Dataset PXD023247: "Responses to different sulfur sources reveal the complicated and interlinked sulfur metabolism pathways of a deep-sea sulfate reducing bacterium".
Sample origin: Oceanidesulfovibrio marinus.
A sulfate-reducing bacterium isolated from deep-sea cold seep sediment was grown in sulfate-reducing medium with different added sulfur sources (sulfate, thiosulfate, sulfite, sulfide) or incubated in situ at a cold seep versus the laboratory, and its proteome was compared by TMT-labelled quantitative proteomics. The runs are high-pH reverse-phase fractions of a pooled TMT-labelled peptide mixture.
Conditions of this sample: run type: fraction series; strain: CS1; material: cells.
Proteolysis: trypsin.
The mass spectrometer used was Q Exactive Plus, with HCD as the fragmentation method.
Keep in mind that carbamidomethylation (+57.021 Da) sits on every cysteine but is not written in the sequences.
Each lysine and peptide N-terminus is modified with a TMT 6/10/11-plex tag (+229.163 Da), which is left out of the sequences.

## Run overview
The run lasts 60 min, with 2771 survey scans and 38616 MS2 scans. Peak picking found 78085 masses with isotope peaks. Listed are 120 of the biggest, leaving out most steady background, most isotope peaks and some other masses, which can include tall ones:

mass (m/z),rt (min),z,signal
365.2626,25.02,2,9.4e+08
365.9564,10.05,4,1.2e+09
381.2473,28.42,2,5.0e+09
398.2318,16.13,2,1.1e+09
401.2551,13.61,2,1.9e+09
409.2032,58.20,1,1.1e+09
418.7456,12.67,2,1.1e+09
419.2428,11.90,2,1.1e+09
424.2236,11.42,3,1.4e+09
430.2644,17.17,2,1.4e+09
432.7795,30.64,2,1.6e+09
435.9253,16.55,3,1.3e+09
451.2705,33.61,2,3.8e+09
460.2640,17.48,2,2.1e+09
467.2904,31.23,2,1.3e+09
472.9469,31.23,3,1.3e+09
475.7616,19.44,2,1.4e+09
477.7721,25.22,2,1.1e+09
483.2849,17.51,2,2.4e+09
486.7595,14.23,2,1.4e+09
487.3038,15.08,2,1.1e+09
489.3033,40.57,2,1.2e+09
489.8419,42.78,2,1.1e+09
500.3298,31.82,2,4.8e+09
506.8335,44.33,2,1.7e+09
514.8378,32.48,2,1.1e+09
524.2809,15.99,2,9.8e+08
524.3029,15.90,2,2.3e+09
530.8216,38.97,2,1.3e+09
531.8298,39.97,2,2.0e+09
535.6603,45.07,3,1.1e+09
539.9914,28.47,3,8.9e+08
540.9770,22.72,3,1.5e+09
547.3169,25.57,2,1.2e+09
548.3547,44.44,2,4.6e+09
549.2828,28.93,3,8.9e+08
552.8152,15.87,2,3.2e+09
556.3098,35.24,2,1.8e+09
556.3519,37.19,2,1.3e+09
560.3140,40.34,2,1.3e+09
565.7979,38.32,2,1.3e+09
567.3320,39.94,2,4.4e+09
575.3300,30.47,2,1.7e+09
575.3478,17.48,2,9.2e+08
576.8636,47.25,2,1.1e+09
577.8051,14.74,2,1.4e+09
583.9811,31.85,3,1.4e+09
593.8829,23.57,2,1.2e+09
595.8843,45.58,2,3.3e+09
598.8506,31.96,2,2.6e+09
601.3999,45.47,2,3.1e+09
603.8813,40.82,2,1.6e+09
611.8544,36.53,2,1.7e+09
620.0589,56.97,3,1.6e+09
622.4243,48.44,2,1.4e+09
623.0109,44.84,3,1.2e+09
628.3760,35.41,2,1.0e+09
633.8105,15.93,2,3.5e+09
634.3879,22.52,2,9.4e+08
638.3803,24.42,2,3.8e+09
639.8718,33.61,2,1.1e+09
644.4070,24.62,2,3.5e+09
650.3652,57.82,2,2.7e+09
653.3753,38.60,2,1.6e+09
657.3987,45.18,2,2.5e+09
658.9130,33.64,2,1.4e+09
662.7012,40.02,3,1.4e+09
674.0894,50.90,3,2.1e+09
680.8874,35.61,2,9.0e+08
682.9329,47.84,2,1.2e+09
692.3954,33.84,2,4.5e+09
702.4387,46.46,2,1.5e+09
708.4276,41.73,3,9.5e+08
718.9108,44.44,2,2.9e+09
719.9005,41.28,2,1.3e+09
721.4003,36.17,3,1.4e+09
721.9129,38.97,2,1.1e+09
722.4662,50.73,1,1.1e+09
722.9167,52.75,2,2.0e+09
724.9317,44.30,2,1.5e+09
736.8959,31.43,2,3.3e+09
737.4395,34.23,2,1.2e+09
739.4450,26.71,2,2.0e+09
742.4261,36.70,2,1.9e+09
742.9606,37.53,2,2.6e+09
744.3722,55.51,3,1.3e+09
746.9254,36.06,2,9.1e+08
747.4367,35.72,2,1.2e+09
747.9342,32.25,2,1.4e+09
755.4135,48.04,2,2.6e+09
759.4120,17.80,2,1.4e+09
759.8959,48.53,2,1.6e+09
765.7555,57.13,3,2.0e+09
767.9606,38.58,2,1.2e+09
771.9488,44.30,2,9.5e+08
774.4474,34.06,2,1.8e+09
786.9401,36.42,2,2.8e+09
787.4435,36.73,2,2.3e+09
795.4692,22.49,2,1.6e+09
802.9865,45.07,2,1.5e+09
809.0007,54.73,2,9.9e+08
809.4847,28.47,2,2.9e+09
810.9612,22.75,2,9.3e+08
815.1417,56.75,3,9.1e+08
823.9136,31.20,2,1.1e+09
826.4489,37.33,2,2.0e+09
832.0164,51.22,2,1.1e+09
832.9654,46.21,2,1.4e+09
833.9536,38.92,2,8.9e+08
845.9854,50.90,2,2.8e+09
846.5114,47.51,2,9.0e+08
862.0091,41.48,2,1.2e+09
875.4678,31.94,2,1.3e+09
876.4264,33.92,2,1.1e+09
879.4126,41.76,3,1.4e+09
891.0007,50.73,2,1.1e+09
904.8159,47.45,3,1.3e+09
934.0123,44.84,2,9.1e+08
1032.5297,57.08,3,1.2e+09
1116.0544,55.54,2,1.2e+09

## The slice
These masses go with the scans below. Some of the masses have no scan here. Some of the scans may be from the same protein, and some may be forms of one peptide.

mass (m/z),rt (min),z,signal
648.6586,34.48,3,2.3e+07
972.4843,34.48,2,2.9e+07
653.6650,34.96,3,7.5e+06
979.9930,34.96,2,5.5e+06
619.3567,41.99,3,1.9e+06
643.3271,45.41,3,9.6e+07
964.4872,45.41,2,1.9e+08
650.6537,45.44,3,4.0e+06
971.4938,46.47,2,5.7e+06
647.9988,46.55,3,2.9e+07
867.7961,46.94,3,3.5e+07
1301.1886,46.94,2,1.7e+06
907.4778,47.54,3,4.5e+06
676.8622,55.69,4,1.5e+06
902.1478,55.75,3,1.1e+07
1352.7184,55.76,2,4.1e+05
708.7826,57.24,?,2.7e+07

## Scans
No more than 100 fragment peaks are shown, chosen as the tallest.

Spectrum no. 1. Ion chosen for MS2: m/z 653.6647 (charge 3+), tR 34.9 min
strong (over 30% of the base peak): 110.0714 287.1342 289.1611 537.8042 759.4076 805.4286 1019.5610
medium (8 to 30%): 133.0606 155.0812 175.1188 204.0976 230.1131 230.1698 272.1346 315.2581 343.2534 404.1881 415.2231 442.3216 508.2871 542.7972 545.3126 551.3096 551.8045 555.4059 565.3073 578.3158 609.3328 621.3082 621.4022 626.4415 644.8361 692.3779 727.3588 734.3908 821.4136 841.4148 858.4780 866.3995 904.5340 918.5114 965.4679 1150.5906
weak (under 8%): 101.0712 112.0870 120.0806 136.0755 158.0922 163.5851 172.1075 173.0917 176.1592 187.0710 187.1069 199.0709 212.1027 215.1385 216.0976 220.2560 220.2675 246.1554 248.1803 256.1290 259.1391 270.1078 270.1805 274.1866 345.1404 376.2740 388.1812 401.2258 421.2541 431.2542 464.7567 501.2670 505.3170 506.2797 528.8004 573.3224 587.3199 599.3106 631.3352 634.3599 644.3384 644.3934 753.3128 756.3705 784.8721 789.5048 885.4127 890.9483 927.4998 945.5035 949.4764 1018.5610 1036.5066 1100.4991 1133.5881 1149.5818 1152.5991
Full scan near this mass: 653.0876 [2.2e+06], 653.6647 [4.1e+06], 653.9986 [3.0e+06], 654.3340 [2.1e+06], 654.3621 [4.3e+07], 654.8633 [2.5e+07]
Leading candidate: ISDVDVSQEM[+15.9949]TSFVR as its M+1 isotope, probability 0.99
Ion assignments: y1 +R at 175.1188 | y2 +V at 274.1866 | y3 +F at 421.2541 | y4 +S at 508.2871 | y5 +T at 609.3328 | y6 +M[+15.9949] at 756.3705 | y7 +E at 885.4127 | y9 +SQ at 1100.4991 | b1 +I at 343.2534 | b3 +SD at 545.3126 | b5 +VD at 759.4076 | b6 +V at 858.4780 | b7 +S at 945.5035 | y1-NH3 at 158.0922 | y7-CH4SO at 821.4136 | y8-CH4SO at 949.4764 | y9-CH4SO at 1036.5066 | b7-H2O at 927.4998 | a1 at 315.2581 | immonium Q at 101.0712 | immonium R-NH3 at 112.0870 | immonium F at 120.0806 | whole tag at 230.1698

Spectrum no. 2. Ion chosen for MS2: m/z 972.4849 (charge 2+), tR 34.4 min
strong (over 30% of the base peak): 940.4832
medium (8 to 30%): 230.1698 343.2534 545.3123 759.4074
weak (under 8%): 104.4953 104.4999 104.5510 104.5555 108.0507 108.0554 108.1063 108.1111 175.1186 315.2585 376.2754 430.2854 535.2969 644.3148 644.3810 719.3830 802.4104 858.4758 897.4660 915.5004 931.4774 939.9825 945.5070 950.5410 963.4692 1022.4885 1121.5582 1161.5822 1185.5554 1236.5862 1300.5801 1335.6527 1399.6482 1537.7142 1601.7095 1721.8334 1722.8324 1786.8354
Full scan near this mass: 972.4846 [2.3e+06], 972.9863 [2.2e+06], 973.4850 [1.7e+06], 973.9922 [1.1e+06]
Leading candidate: ISDVDVSSEM[+15.9949]TNFVR, probability 0.99
Ion assignments: y1 +R at 175.1186 | y4 +NFV at 535.2969 | y10 at 1185.5554 | y11 +D at 1300.5801 | y12 +V at 1399.6482 | y14 +SD at 1601.7095 | b1 +I at 343.2534 | b2 +S at 430.2854 | b3 +D at 545.3123 | b4 +V at 644.3810 | b5 +D at 759.4074 | b6 +V at 858.4758 | b7 +S at 945.5070 | b9 +SE at 1161.5822 | y6-CH4SO at 719.3830 | y9-CH4SO at 1022.4885 | y10-CH4SO at 1121.5582 | y11-CH4SO at 1236.5862 | y12-CH4SO at 1335.6527 | y14-CH4SO at 1537.7142 | a1 at 315.2585 | p-CH4SO²⁺ at 940.4832 | p-H2O²⁺ at 963.4692 | whole tag at 230.1698

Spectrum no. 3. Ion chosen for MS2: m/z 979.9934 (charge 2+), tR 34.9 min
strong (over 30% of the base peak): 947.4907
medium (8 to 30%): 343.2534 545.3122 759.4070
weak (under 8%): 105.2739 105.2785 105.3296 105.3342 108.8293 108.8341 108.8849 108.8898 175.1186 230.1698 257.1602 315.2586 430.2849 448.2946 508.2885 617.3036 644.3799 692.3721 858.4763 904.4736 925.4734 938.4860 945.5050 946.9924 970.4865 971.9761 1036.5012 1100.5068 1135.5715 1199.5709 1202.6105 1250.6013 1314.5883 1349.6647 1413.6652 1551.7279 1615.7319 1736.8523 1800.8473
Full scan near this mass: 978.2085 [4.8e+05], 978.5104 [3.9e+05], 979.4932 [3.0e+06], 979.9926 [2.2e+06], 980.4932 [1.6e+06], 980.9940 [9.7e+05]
Leading candidate: ISDVDVSQEM[+15.9949]TSFVR as its M+1 isotope, probability 0.99
Ion assignments: y1 +R at 175.1186 | y4 +SFV at 508.2885 | y9 at 1100.5068 | y10 +V at 1199.5709 | y11 +D at 1314.5883 | y12 +V at 1413.6652 | y14 +SD at 1615.7319 | b1 +I at 343.2534 | b2 +S at 430.2849 | b3 +D at 545.3122 | b4 +V at 644.3799 | b5 +D at 759.4070 | b6 +V at 858.4763 | b7 +S at 945.5050 | b9 +QE at 1202.6105 | y2-NH3 at 257.1602 | y6-CH4SO at 692.3721 | y9-CH4SO at 1036.5012 | y10-CH4SO at 1135.5715 | y11-CH4SO at 1250.6013 | y12-CH4SO at 1349.6647 | y14-CH4SO at 1551.7279 | a1 at 315.2586 | p-CH4SO²⁺ at 947.4907 | p-H2O²⁺ at 970.4865 | whole tag at 230.1698

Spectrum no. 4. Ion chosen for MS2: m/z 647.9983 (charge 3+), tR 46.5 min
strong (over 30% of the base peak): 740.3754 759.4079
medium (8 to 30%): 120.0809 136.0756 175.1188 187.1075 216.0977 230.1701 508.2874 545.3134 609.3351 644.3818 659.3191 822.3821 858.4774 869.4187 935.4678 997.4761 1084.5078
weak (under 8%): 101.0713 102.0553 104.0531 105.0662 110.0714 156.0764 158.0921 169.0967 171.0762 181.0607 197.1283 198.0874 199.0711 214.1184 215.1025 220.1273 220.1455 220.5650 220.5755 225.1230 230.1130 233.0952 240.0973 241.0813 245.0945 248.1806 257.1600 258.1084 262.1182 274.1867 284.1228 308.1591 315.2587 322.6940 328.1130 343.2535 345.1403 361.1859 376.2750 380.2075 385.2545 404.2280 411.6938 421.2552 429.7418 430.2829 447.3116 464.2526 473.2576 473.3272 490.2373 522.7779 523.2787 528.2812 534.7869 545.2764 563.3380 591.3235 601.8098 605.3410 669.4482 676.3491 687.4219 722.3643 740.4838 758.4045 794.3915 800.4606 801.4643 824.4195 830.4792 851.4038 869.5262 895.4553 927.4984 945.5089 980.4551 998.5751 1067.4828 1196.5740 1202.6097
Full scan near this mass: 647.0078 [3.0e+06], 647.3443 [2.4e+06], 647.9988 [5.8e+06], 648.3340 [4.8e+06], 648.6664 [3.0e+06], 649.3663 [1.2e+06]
Leading candidate: ISDVDVSQEMTSFVR, probability 0.99
Ion assignments: y1 +R at 175.1188 | y2 +V at 274.1867 | y3 +F at 421.2552 | y4 +S at 508.2874 | y5 +T at 609.3351 | y6 +M at 740.3754 | y7 +E at 869.4187 | y8 +Q at 997.4761 | y9 +S at 1084.5078 | b1 +I at 343.2535 | b2 +S at 430.2829 | b3 +D at 545.3134 | b4 +V at 644.3818 | b5 +D at 759.4079 | b6 +V at 858.4774 | b7 +S at 945.5089 | b9 +QE at 1202.6097 | y1-NH3 at 158.0921 | y2-NH3 at 257.1600 | y3-NH3 at 404.2280 | y5-H2O at 591.3235 | y6-H2O at 722.3643 | y7-H2O at 851.4038 | y8-NH3 at 980.4551 | y8-H2O²⁺ at 490.2373 | y9-NH3 at 1067.4828 | b7-H2O at 927.4984 | a1 at 315.2587 | a6 at 830.4792 | internal-VS-H2O at 169.0967 | internal-VS at 187.1075 | internal-SQ-H2O at 198.0874 | internal-DV at 215.1025 | internal-SQ at 216.0977 | internal-QE-CO at 230.1130 | internal-MT at 233.0952 | internal-QE-H2O at 240.0973 | internal-QE at 258.1084 | internal-SQE at 345.1403 | immonium Q at 101.0713 | immonium E at 102.0553 | immonium M at 104.0531 | immonium F at 120.0809 | whole tag at 230.1701

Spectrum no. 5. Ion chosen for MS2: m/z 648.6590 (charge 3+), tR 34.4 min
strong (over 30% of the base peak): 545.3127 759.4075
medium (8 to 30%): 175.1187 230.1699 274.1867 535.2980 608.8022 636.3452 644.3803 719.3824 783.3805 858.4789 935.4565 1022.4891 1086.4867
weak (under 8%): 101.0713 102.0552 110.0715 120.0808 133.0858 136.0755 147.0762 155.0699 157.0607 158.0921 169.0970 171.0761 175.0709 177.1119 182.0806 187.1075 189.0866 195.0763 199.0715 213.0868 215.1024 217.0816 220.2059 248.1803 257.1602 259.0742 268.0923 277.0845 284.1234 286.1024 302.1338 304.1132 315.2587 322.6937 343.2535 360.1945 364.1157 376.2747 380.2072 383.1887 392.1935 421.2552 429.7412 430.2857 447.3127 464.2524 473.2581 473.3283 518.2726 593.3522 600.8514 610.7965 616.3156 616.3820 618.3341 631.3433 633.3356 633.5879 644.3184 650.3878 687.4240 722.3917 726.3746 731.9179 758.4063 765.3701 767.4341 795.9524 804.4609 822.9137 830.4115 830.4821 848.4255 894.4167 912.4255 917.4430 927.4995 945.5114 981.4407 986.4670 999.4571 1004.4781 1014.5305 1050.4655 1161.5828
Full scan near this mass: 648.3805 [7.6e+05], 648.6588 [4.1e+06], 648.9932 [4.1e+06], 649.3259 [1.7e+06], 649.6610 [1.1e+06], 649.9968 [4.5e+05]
Same neutral mass as scan 2, in a different charge state and at about the same time. Shared peaks include that scan's b3, b4, b5, b6, b7, b9, y1 and y4.
Leading candidate: ISDVDVSSEM[+15.9949]TNFVR, probability 0.99
Ion assignments: y1 +R at 175.1187 | y2 +V at 274.1867 | y3 +F at 421.2552 | y4 +N at 535.2980 | y5 +T at 636.3452 | y6 +M[+15.9949] at 783.3805 | y6²⁺ at 392.1935 | y7 +E at 912.4255 | y8 +S at 999.4571 | y9 +S at 1086.4867 | b1 +I at 343.2535 | b2 +S at 430.2857 | b3 +D at 545.3127 | b4 +V at 644.3803 | b5 +D at 759.4075 | b6 +V at 858.4789 | b7 +S at 945.5114 | b9 +SE at 1161.5828 | y1-NH3 at 158.0921 | y2-NH3 at 257.1602 | y4-NH3 at 518.2726 | y5-H2O at 618.3341 | y6-CH4SO at 719.3824 | y6-H2O at 765.3701 | y6-CH4SO²⁺ at 360.1945 | y6-H2O²⁺ at 383.1887 | y7-CH4SO at 848.4255 | y7-H2O at 894.4167 | y8-CH4SO at 935.4565 | y8-H2O at 981.4407 | y9-CH4SO at 1022.4891 | b7-H2O at 927.4995 | b8-H2O at 1014.5305 | a1 at 315.2587 | a4 at 616.3820 | a6 at 830.4821 | internal-SS-CO at 147.0762 | internal-SS-H2O at 157.0607 | internal-VS-H2O at 169.0970 | internal-SS at 175.0709 | internal-VS at 187.1075 | internal-SE-CO at 189.0866 | internal-SE-H2O at 199.0715 | internal-DV at 215.1024 | internal-SE at 217.0816 | internal-EM[+15.9949]-H2O at 259.0742 | internal-EM[+15.9949] at 277.0845 | internal-SDV-H2O at 284.1234 | internal-SSE-H2O at 286.1024 | internal-SDV at 302.1338 | internal-SSE at 304.1132 | internal-SEM[+15.9949] at 364.1157 | immonium E at 102.0552 | immonium F at 120.0808 | whole tag at 230.1699

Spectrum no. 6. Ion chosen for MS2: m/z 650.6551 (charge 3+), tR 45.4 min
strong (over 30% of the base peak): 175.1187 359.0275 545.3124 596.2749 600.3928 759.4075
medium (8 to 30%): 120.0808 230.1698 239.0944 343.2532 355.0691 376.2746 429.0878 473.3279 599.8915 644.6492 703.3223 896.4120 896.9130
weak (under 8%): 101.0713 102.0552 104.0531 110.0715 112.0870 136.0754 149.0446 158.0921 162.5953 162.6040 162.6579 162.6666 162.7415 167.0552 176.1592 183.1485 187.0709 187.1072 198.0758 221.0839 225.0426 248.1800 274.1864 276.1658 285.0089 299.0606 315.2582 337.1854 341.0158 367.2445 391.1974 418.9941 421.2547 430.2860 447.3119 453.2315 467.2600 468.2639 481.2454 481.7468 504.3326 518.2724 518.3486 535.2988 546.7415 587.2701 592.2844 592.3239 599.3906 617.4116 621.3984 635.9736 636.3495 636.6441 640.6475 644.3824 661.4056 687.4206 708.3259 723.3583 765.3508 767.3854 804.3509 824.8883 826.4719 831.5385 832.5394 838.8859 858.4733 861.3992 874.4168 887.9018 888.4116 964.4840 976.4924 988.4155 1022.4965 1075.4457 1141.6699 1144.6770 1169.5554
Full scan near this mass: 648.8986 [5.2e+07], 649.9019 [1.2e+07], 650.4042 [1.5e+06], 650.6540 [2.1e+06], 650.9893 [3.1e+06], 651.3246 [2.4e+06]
Against scan 2, this peptide measures about 5.99 Da heavier. Shared peaks include scan 2's b1, b2, b3, b4, b5, b6, y1 and y4.
Leading candidate: ISDVDVSSEMTNFVR + a sodium ion in place of a proton (+21.982 Da) (site open), probability 0.90
Ion assignments: y1 +R at 175.1187 | y2 +V at 274.1864 | y3 +F at 421.2547 | y4 +N at 535.2988 | y5 +T at 636.3495 | y6 +M at 767.3854 | y9²⁺ +SSE[+21.9819] at 546.7415 | y10²⁺ +V at 596.2749 | y12²⁺ +VD at 703.3223 | y14²⁺ +SD at 804.3509 | b1 +I at 343.2532 | b2 +S at 430.2860 | b3 +D at 545.3124 | b4 +V at 644.3824 | b5 +D at 759.4075 | b6 +V at 858.4733 | y1-NH3 at 158.0921 | y4-NH3 at 518.2724 | y8-NH3 at 988.4155 | y9-NH3 at 1075.4457 | y10-H2O²⁺ at 587.2701 | a1 at 315.2582 | p-H2O³⁺ at 644.6492 | internal-VS at 187.1072 | immonium M at 104.0531 | immonium R-NH3 at 112.0870 | immonium F at 120.0808 | whole tag at 230.1698

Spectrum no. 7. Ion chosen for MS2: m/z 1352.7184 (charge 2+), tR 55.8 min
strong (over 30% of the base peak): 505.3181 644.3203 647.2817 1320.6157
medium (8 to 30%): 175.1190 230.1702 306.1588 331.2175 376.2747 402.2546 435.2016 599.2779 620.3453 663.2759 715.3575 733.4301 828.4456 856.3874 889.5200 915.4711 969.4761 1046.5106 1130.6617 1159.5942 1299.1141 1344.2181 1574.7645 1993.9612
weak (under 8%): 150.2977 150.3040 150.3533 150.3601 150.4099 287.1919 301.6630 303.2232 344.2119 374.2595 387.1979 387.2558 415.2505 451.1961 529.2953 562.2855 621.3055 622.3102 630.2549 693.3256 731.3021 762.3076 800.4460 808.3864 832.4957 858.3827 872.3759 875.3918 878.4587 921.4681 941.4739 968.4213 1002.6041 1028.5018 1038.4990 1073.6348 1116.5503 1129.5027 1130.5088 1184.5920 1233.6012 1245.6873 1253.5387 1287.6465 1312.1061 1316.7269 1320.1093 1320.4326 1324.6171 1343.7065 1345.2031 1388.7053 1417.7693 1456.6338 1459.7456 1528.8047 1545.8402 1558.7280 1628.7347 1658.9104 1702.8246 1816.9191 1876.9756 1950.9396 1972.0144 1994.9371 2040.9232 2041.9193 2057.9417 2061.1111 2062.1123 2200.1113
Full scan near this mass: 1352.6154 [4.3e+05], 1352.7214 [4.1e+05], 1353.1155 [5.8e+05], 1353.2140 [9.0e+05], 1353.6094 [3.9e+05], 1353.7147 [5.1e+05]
Leading candidate: NANDAISMIQTADGALGVIDEK, probability 0.99
Ion assignments: y1 +K at 376.2747 | y2 +E at 505.3181 | y3 +D at 620.3453 | y4 +I at 733.4301 | y5 +V at 832.4957 | y6 +G at 889.5200 | y7 +L at 1002.6041 | y8 +A at 1073.6348 | y9 +G at 1130.6617 | y10 +D at 1245.6873 | y11 +A at 1316.7269 | y12 +T at 1417.7693 | y13 +Q at 1545.8402 | y14 +I at 1658.9104 | y16 +SM at 1876.9756 | y18 +AI at 2061.1111 | b1 +N at 344.2119 | b2 +A at 415.2505 | b3 +N at 529.2953 | b4 +D at 644.3203 | b5 +A at 715.3575 | b6 +I at 828.4456 | b7 +S at 915.4711 | b8 +M at 1046.5106 | b9 +I at 1159.5942 | b10 +Q at 1287.6465 | b11 +T at 1388.7053 | b12 +A at 1459.7456 | b13 +D at 1574.7645 | b15 +GA at 1702.8246 | b18 +LGV at 1972.0144 | b20 +ID at 2200.1113 | y13-NH3 at 1528.8047 | b8-H2O at 1028.5018 | a2 at 387.2558 | a6 at 800.4460 | p-H2O²⁺ at 1343.7065 | p-NH3²⁺ at 1344.2181 | whole tag at 230.1702 | y18+i at 2062.1123

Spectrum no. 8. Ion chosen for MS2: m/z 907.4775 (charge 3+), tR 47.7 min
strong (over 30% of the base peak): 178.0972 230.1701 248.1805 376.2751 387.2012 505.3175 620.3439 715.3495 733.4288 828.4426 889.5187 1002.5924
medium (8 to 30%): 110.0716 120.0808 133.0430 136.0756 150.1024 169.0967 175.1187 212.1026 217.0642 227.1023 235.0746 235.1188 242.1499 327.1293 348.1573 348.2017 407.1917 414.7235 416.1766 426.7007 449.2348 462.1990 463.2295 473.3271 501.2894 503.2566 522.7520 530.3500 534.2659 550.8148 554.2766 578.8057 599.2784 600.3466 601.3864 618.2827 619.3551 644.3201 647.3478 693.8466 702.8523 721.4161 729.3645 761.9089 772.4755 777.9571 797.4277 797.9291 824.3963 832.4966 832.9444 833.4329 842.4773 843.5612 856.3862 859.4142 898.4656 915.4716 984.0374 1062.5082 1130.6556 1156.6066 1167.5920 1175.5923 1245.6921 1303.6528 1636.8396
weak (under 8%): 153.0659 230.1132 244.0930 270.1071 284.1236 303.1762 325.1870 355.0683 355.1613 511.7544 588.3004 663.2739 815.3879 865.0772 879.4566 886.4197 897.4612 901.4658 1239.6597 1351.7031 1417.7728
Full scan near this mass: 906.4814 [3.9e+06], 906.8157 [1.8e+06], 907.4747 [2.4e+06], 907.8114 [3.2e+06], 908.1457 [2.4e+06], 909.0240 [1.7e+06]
Against scan 7, the neutral mass is about 15.99 Da heavier. Recurring here: scan 7's y2, y3, y4, y5, y6, y9, y10 and y12. Moved by the same mass: that scan's b8 to 1062.5082, b9 to 1175.5923, b10 to 1303.6528.
Leading candidate: NANDAISM[+15.9949]IQTADGALGVIDEK, probability 0.99
Ion assignments: y1 +K at 376.2751 | y2 +E at 505.3175 | y3 +D at 620.3439 | y4 +I at 733.4288 | y5 +V at 832.4966 | y6 +G at 889.5187 | y9 +GAL at 1130.6556 | y10 +D at 1245.6921 | y12 +TA at 1417.7728 | b4 at 644.3201 | b6 +AI at 828.4426 | b7 +S at 915.4716 | b8 +M[+15.9949] at 1062.5082 | b9 +I at 1175.5923 | b10 +Q at 1303.6528 | b7-H2O at 897.4612 | b10-CH4SO at 1239.6597 | p-H2O³⁺ at 901.4658 | internal-GAL at 242.1499 | internal-ADG at 244.0930 | internal-ISM[+15.9949] at 348.1573 | internal-QTAD at 416.1766 | whole tag at 230.1701

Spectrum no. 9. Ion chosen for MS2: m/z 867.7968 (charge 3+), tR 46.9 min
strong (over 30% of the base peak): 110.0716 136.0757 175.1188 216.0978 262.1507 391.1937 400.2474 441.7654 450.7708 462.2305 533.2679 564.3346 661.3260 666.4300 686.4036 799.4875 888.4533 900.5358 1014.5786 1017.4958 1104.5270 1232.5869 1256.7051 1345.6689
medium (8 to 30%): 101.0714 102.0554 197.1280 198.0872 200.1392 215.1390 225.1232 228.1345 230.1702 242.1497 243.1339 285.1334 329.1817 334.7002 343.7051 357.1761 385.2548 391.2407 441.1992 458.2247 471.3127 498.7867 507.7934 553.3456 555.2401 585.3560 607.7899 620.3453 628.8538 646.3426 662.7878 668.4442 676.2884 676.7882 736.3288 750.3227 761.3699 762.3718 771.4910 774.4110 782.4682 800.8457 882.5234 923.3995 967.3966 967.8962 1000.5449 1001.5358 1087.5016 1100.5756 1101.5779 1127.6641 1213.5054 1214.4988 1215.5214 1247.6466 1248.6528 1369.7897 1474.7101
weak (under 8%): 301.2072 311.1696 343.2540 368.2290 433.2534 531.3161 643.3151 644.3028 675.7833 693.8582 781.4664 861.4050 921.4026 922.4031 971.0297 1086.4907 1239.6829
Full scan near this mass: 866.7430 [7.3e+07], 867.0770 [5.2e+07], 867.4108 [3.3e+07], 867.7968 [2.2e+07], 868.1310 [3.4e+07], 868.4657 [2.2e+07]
Leading candidate: LQNTITNLEIQSENLQAAESR, probability 0.99
Ion assignments: y1 +R at 175.1188 | y2 +S at 262.1507 | y3 +E at 391.1937 | y4 +A at 462.2305 | y5 +A at 533.2679 | y6 +Q at 661.3260 | y7 +L at 774.4110 | y8 +N at 888.4533 | y9 +E at 1017.4958 | y10 +S at 1104.5270 | y11 +Q at 1232.5869 | y12 +I at 1345.6689 | y13 +E at 1474.7101 | b1 +L at 343.2540 | b2 +Q at 471.3127 | b3 +N at 585.3560 | b4 +T at 686.4036 | b5 +I at 799.4875 | b6 +T at 900.5358 | b7 +N at 1014.5786 | b8 +L at 1127.6641 | b9 +E at 1256.7051 | b10 +I at 1369.7897 | y6-H2O at 643.3151 | y6-NH3 at 644.3028 | y10-NH3 at 1087.5016 | y11-H2O²⁺ at 607.7899 | b5-NH3 at 782.4682 | b6-H2O at 882.5234 | b9-NH3 at 1239.6829 | a5 at 771.4910 | internal-TI-H2O at 197.1280 | internal-NT-H2O at 198.0872 | internal-NL-CO at 200.1392 | internal-TI at 215.1390 | internal-NT at 216.0978 | internal-LE-H2O at 225.1232 | internal-NL at 228.1345 | internal-IQ at 242.1497 | internal-LE at 243.1339 | internal-NTI-H2O at 311.1696 | internal-NTI at 329.1817 | internal-NLE at 357.1761 | internal-TNLE at 458.2247 | immonium Q at 101.0714 | immonium E at 102.0554 | whole tag at 230.1702
Looks chimeric with: AVMDDCYEHFTSMDLPAPLR (3+), giving y3 at 385.2548 | b3 at 531.3161 | y5 at 553.3456 | b4 at 646.3426 | y6 at 666.4300 | b5 at 761.3699 | b6 at 921.4026 | y10 at 1100.5756 | b8 at 1213.5054 | y11 at 1247.6466

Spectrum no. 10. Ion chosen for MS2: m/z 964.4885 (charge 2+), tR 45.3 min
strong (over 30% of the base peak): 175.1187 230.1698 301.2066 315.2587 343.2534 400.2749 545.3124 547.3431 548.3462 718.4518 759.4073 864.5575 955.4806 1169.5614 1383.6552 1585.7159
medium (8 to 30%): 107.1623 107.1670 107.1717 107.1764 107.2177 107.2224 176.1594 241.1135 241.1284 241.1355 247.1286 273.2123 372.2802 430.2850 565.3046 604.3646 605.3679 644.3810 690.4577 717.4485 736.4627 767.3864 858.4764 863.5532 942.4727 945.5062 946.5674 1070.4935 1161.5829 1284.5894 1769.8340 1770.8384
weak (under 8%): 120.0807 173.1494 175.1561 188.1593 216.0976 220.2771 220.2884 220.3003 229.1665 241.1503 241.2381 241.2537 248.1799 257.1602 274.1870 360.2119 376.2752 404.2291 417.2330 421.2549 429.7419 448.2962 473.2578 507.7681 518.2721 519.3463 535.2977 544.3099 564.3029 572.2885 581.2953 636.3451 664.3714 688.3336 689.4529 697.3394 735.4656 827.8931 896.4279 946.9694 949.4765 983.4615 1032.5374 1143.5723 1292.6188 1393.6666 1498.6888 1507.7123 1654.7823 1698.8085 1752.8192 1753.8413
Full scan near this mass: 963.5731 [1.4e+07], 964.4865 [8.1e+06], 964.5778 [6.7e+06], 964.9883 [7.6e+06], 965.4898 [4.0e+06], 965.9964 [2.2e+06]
Against scan 5, the neutral mass is about 15.99 Da lighter. The peaks in common include that scan's b6, b7, b9, y1, y2, y3, y4 and y5. Shifted by that mass: scan 5's y6 to 767.3864, y7 to 896.4279, y8 to 983.4615, y9 to 1070.4935.
Leading candidate: ISDVDVSSEMTNFVR, probability 0.99
Ion assignments: y1 +R at 175.1187 | y2 +V at 274.1870 | y3 +F at 421.2549 | y4 +N at 535.2977 | y5 +T at 636.3451 | y6 +M at 767.3864 | y7 +E at 896.4279 | y8 +S at 983.4615 | y9 +S at 1070.4935 | y10 +V at 1169.5614 | y11 +D at 1284.5894 | y12 +V at 1383.6552 | y13 +D at 1498.6888 | y14 +S at 1585.7159 | b1 +I at 343.2534 | b2 +S at 430.2850 | b3 +D at 545.3124 | b4 +V at 644.3810 | b5 +D at 759.4073 | b6 +V at 858.4764 | b7 +S at 945.5062 | b8 +S at 1032.5374 | b9 +E at 1161.5829 | b10 +M at 1292.6188 | b11 +T at 1393.6666 | b12 +N at 1507.7123 | b13 +F at 1654.7823 | b14 +V at 1753.8413 | y2-NH3 at 257.1602 | y3-NH3 at 404.2291 | y4-NH3 at 518.2721 | b9-H2O at 1143.5723 | a1 at 315.2587 | p-H2O²⁺ at 955.4806 | internal-TN at 216.0976 | immonium F at 120.0807 | whole tag at 230.1698

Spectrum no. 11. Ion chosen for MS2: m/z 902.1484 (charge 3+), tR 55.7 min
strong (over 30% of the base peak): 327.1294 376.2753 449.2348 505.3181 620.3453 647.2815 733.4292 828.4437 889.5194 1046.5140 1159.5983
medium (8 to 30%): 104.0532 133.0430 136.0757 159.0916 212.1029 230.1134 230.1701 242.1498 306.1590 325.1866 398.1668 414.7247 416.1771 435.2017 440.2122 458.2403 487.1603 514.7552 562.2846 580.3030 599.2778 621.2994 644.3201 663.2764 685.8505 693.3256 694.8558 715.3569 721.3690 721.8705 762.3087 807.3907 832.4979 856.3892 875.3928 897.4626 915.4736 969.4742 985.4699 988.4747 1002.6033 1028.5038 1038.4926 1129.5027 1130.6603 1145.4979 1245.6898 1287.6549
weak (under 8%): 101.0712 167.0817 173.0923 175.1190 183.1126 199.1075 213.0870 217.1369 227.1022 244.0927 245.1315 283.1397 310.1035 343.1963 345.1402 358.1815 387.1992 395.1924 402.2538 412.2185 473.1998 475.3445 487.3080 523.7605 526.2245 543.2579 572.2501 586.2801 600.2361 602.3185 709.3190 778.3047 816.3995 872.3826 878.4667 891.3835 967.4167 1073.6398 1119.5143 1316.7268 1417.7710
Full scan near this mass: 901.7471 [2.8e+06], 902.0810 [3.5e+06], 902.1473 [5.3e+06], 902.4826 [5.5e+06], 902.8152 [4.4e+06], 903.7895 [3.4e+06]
Same neutral mass as scan 7, at another charge and at about the same time. Shared peaks include that scan's y5, y6, y7, y8, y9, y10, y11 and y12.
Leading candidate: NANDAISMIQTADGALGVIDEK, probability 0.99
Ion assignments: y1 +K at 376.2753 | y2 +E at 505.3181 | y3 +D at 620.3453 | y4 +I at 733.4292 | y5 +V at 832.4979 | y6 +G at 889.5194 | y7 +L at 1002.6033 | y8 +A at 1073.6398 | y9 +G at 1130.6603 | y10 +D at 1245.6898 | y11 +A at 1316.7268 | y12 +T at 1417.7710 | b4 at 644.3201 | b5 +A at 715.3569 | b6 +I at 828.4437 | b7 +S at 915.4736 | b8 +M at 1046.5140 | b9 +I at 1159.5983 | b10 +Q at 1287.6549 | y2-H2O at 487.3080 | b7-H2O at 897.4626 | b8-H2O at 1028.5038 | internal-TA at 173.0923 | internal-QT-H2O at 212.1029 | internal-MI-CO at 217.1369 | internal-QT at 230.1134 | internal-IQ at 242.1498 | internal-ADG at 244.0927 | internal-MI at 245.1315 | internal-IQT-H2O at 325.1866 | internal-IQT at 343.1963 | internal-TADG at 345.1402 | internal-QTAD at 416.1771 | immonium Q at 101.0712 | immonium M at 104.0532 | whole tag at 230.1701
Looks chimeric with: TACM[+15.9949]YICPNDLMILDPDEMR (3+), giving y1 at 175.1190 | y2 at 306.1590 | b2 at 402.2538 | y3 at 435.2017 | b3 at 562.2846 | y5 at 647.2815 | b4 at 709.3190 | y6 at 762.3087 | b5 at 872.3826 | y7 at 875.3928 | b6 at 985.4699 | y8 at 988.4747 | y9 at 1119.5143 | b7 at 1145.4979

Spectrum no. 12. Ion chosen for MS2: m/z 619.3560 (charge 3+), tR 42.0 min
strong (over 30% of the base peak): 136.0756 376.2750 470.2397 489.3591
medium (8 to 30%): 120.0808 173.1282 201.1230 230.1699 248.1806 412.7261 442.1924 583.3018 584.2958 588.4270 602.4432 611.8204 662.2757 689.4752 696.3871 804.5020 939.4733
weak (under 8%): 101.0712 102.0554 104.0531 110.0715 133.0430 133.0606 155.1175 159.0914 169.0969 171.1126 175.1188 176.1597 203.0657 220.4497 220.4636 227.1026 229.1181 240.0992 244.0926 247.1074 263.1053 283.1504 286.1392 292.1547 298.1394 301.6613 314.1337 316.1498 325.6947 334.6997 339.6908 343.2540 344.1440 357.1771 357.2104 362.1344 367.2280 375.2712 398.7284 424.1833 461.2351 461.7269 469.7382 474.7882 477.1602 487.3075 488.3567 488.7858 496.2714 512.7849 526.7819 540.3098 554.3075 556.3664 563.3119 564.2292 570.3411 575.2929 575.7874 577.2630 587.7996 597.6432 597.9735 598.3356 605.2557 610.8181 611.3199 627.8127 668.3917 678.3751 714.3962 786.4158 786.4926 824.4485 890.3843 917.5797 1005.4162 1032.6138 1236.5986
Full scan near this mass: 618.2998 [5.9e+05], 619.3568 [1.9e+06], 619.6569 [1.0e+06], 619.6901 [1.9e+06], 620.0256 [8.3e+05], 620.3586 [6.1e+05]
Leading candidate: HESLQDIDSLLK, probability 0.99
Ion assignments: y1 +K at 376.2750 | y2 +L at 489.3591 | y3 +L at 602.4432 | y4 +S at 689.4752 | y5 +D at 804.5020 | y6 +I at 917.5797 | y7 +D at 1032.6138 | b1 +H at 367.2280 | b2 +E at 496.2714 | b3 +S at 583.3018 | b3²⁺ at 292.1547 | b4 +L at 696.3871 | b5 +Q at 824.4485 | b5²⁺ at 412.7261 | b6 +D at 939.4733 | b6²⁺ at 470.2397 | b7²⁺ +I at 526.7819 | b8²⁺ +D at 584.2958 | b9²⁺ +S at 627.8127 | y5-H2O at 786.4926 | b3-H2O²⁺ at 283.1504 | b4-H2O at 678.3751 | b4-H2O²⁺ at 339.6908 | b6-H2O²⁺ at 461.2351 | b6-NH3²⁺ at 461.7269 | b8-H2O²⁺ at 575.2929 | b8-NH3²⁺ at 575.7874 | b9-H2O at 1236.5986 | a4 at 668.3917 | internal-SL-CO at 173.1282 | internal-SL at 201.1230 | internal-DS at 203.0657 | internal-DI at 229.1181 | internal-QD at 244.0926 | internal-IDS-H2O at 298.1394 | internal-IDS at 316.1498 | internal-DID at 344.1440 | internal-LQD at 357.1771 | immonium Q at 101.0712 | immonium E at 102.0554 | immonium H at 110.0715 | whole tag at 230.1699

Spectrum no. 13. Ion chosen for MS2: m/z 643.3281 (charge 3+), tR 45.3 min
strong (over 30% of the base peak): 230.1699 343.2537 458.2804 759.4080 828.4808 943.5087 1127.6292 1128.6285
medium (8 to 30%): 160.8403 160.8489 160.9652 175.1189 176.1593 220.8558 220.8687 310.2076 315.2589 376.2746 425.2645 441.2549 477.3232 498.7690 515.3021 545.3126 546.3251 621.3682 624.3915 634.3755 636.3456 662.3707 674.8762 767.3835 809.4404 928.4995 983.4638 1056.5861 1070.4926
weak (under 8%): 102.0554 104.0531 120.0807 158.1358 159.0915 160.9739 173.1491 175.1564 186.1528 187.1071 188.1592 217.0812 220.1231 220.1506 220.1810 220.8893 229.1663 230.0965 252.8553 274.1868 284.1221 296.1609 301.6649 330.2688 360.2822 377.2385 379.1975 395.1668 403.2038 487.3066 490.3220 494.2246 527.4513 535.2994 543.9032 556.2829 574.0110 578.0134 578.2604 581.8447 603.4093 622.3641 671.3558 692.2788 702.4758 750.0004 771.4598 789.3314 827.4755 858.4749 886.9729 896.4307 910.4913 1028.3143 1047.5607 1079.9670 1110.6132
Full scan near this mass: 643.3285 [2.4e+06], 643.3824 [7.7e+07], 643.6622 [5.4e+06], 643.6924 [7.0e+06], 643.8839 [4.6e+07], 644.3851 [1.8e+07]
The same neutral mass as scan 10, in a different charge state and at about the same time. Shared peaks include that scan's y1, y2, y4, y5, y6, y7, y8 and y9.
Leading candidate: ISDVDVSSEMTNFVR, probability 0.95
Ion assignments: y1 +R at 175.1189 | y2 +V at 274.1868 | y4 +NF at 535.2994 | y5 +T at 636.3456 | y6 +M at 767.3835 | y7 +E at 896.4307 | y8 +S at 983.4638 | y9 +S at 1070.4926 | b1 +I at 343.2537 | b3 +SD at 545.3126 | b5 +VD at 759.4080 | b6 +V at 858.4749 | a1 at 315.2589 | immonium E at 102.0554 | immonium M at 104.0531 | immonium F at 120.0807 | whole tag at 230.1699

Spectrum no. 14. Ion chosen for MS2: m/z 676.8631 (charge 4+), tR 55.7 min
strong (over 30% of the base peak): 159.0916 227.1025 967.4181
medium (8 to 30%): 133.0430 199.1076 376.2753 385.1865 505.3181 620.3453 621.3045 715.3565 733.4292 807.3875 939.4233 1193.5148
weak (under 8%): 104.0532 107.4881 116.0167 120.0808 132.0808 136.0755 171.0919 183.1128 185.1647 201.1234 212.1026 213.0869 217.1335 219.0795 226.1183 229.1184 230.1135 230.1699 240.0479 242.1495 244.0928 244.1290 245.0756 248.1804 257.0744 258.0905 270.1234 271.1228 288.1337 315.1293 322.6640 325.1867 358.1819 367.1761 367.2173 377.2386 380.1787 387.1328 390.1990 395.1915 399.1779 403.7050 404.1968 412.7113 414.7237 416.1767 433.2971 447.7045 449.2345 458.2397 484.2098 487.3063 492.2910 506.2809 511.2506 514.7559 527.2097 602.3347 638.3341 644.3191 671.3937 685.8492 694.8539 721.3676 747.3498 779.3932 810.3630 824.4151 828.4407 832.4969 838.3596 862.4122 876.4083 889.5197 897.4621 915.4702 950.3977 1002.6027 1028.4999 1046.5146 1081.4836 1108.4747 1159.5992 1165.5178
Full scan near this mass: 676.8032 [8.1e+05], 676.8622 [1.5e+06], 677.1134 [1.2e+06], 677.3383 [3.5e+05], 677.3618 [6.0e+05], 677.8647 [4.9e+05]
The same neutral mass as scan 11, at another charge and at about the same time. Recurring here: that scan's b9, y1, y2, y3, y4, y5, y6 and y7.
Leading candidate: NANDAISMIQTADGALGVIDEK, probability 0.99
Ion assignments: y1 +K at 376.2753 | y2 +E at 505.3181 | y3 +D at 620.3453 | y4 +I at 733.4292 | y4²⁺ at 367.2173 | y5 +V at 832.4969 | y6 +G at 889.5197 | y7 +L at 1002.6027 | b4 at 644.3191 | b5 +A at 715.3565 | b6 +I at 828.4407 | b7 +S at 915.4702 | b8 +M at 1046.5146 | b9 +I at 1159.5992 | y2-H2O at 487.3063 | y3-H2O at 602.3347 | b7-H2O at 897.4621 | b8-H2O at 1028.4999 | internal-GAL at 242.1495 | internal-ADG at 244.0928 | internal-ADGA at 315.1293 | internal-QTAD at 416.1767 | immonium M at 104.0532 | whole tag at 230.1699

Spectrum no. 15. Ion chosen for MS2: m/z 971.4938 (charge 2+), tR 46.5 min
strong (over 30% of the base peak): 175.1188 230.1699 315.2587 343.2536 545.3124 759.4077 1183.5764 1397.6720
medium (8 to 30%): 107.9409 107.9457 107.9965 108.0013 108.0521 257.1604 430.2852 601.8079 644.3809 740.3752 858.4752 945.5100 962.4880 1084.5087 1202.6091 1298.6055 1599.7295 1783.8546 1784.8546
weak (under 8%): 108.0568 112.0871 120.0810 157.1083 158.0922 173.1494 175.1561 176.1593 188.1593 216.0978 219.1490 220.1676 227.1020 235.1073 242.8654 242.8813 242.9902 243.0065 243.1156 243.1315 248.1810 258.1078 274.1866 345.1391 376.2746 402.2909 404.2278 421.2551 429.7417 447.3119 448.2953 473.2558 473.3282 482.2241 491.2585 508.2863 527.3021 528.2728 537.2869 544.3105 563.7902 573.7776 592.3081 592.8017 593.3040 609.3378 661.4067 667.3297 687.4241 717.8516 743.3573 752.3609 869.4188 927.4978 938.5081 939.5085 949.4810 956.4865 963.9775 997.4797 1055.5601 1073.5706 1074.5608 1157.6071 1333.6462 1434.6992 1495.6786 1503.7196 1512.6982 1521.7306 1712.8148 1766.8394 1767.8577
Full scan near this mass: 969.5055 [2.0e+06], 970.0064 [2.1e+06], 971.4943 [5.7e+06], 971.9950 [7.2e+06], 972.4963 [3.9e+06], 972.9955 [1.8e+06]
The same neutral mass as scan 4, in a different charge state and at about the same time. Recurring here: scan 4's y2, y3, y4, y5, y6, y7, y8 and y9.
Leading candidate: ISDVDVSQEMTSFVR, probability 0.99
Ion assignments: y1 +R at 175.1188 | y2 +V at 274.1866 | y3 +F at 421.2551 | y4 +S at 508.2863 | y5 +T at 609.3378 | y6 +M at 740.3752 | y7 +E at 869.4188 | y8 +Q at 997.4797 | y9 +S at 1084.5087 | y10 +V at 1183.5764 | y11 +D at 1298.6055 | y12 +V at 1397.6720 | y13 +D at 1512.6982 | y14 +S at 1599.7295 | b1 +I at 343.2536 | b2 +S at 430.2852 | b3 +D at 545.3124 | b4 +V at 644.3809 | b5 +D at 759.4077 | b6 +V at 858.4752 | b7 +S at 945.5100 | b8 +Q at 1073.5706 | b9 +E at 1202.6091 | b10 +M at 1333.6462 | b11 +T at 1434.6992 | b12 +S at 1521.7306 | b14 +FV at 1767.8577 | y1-H2O at 157.1083 | y1-NH3 at 158.0922 | y2-NH3 at 257.1604 | y3-NH3 at 404.2278 | y4-NH3 at 491.2585 | y5-NH3 at 592.3081 | y13-NH3 at 1495.6786 | b3-H2O at 527.3021 | b7-H2O at 927.4978 | b8-H2O at 1055.5601 | b12-H2O at 1503.7196 | a1 at 315.2587 | a2 at 402.2909 | p-H2O²⁺ at 962.4880 | internal-SQ at 216.0978 | internal-SF at 235.1073 | internal-QE at 258.1078 | internal-SQE at 345.1391 | immonium R-NH3 at 112.0871 | immonium F at 120.0810 | whole tag at 230.1699

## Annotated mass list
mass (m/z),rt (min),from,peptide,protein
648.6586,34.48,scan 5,ISDVDVSSEM[+15.9949]TNFVR,a variant or close relative of Flagellin (A0A6P1ZGJ6)
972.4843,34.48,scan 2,ISDVDVSSEM[+15.9949]TNFVR,a variant or close relative of Flagellin (A0A6P1ZGJ6)
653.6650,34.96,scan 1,ISDVDVSQEM[+15.9949]TSFVR as its M+1 isotope,Flagellin (A0A6P1ZGJ6)
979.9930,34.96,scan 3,ISDVDVSQEM[+15.9949]TSFVR as its M+1 isotope,Flagellin (A0A6P1ZGJ6)
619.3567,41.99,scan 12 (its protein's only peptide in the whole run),HESLQDIDSLLK,Amphi-Trp domain-containing protein (A0A6P1ZEZ3) (rests on one peptide)
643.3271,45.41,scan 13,ISDVDVSSEMTNFVR,a variant or close relative of Flagellin (A0A6P1ZGJ6)
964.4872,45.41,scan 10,ISDVDVSSEMTNFVR,a variant or close relative of Flagellin (A0A6P1ZGJ6)
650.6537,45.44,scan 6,ISDVDVSSEMTNFVR + a sodium ion in place of a proton (+21.982 Da) (site open),a variant or close relative of Flagellin (A0A6P1ZGJ6)
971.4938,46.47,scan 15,ISDVDVSQEMTSFVR,Flagellin (A0A6P1ZGJ6)
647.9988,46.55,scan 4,ISDVDVSQEMTSFVR,Flagellin (A0A6P1ZGJ6)
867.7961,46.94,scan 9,LQNTITNLEIQSENLQAAESR,Flagellin (A0A6P1ZGJ6)
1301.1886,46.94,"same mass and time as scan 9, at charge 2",LQNTITNLEIQSENLQAAESR,Flagellin (A0A6P1ZGJ6)
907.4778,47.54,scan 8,NANDAISM[+15.9949]IQTADGALGVIDEK,Flagellin (A0A6P1ZGJ6)
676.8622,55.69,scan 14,NANDAISMIQTADGALGVIDEK,Flagellin (A0A6P1ZGJ6)
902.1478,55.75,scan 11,NANDAISMIQTADGALGVIDEK,Flagellin (A0A6P1ZGJ6)
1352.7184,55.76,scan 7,NANDAISMIQTADGALGVIDEK,Flagellin (A0A6P1ZGJ6)
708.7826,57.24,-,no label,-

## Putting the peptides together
- Scans 1, 2, 3, 4, 5, 6, 7, 8, 9, 10, 11, 13, 14 and 15: 4 peptides of Flagellin (DQK91_13345, A0A6P1ZGJ6) or of its close relatives.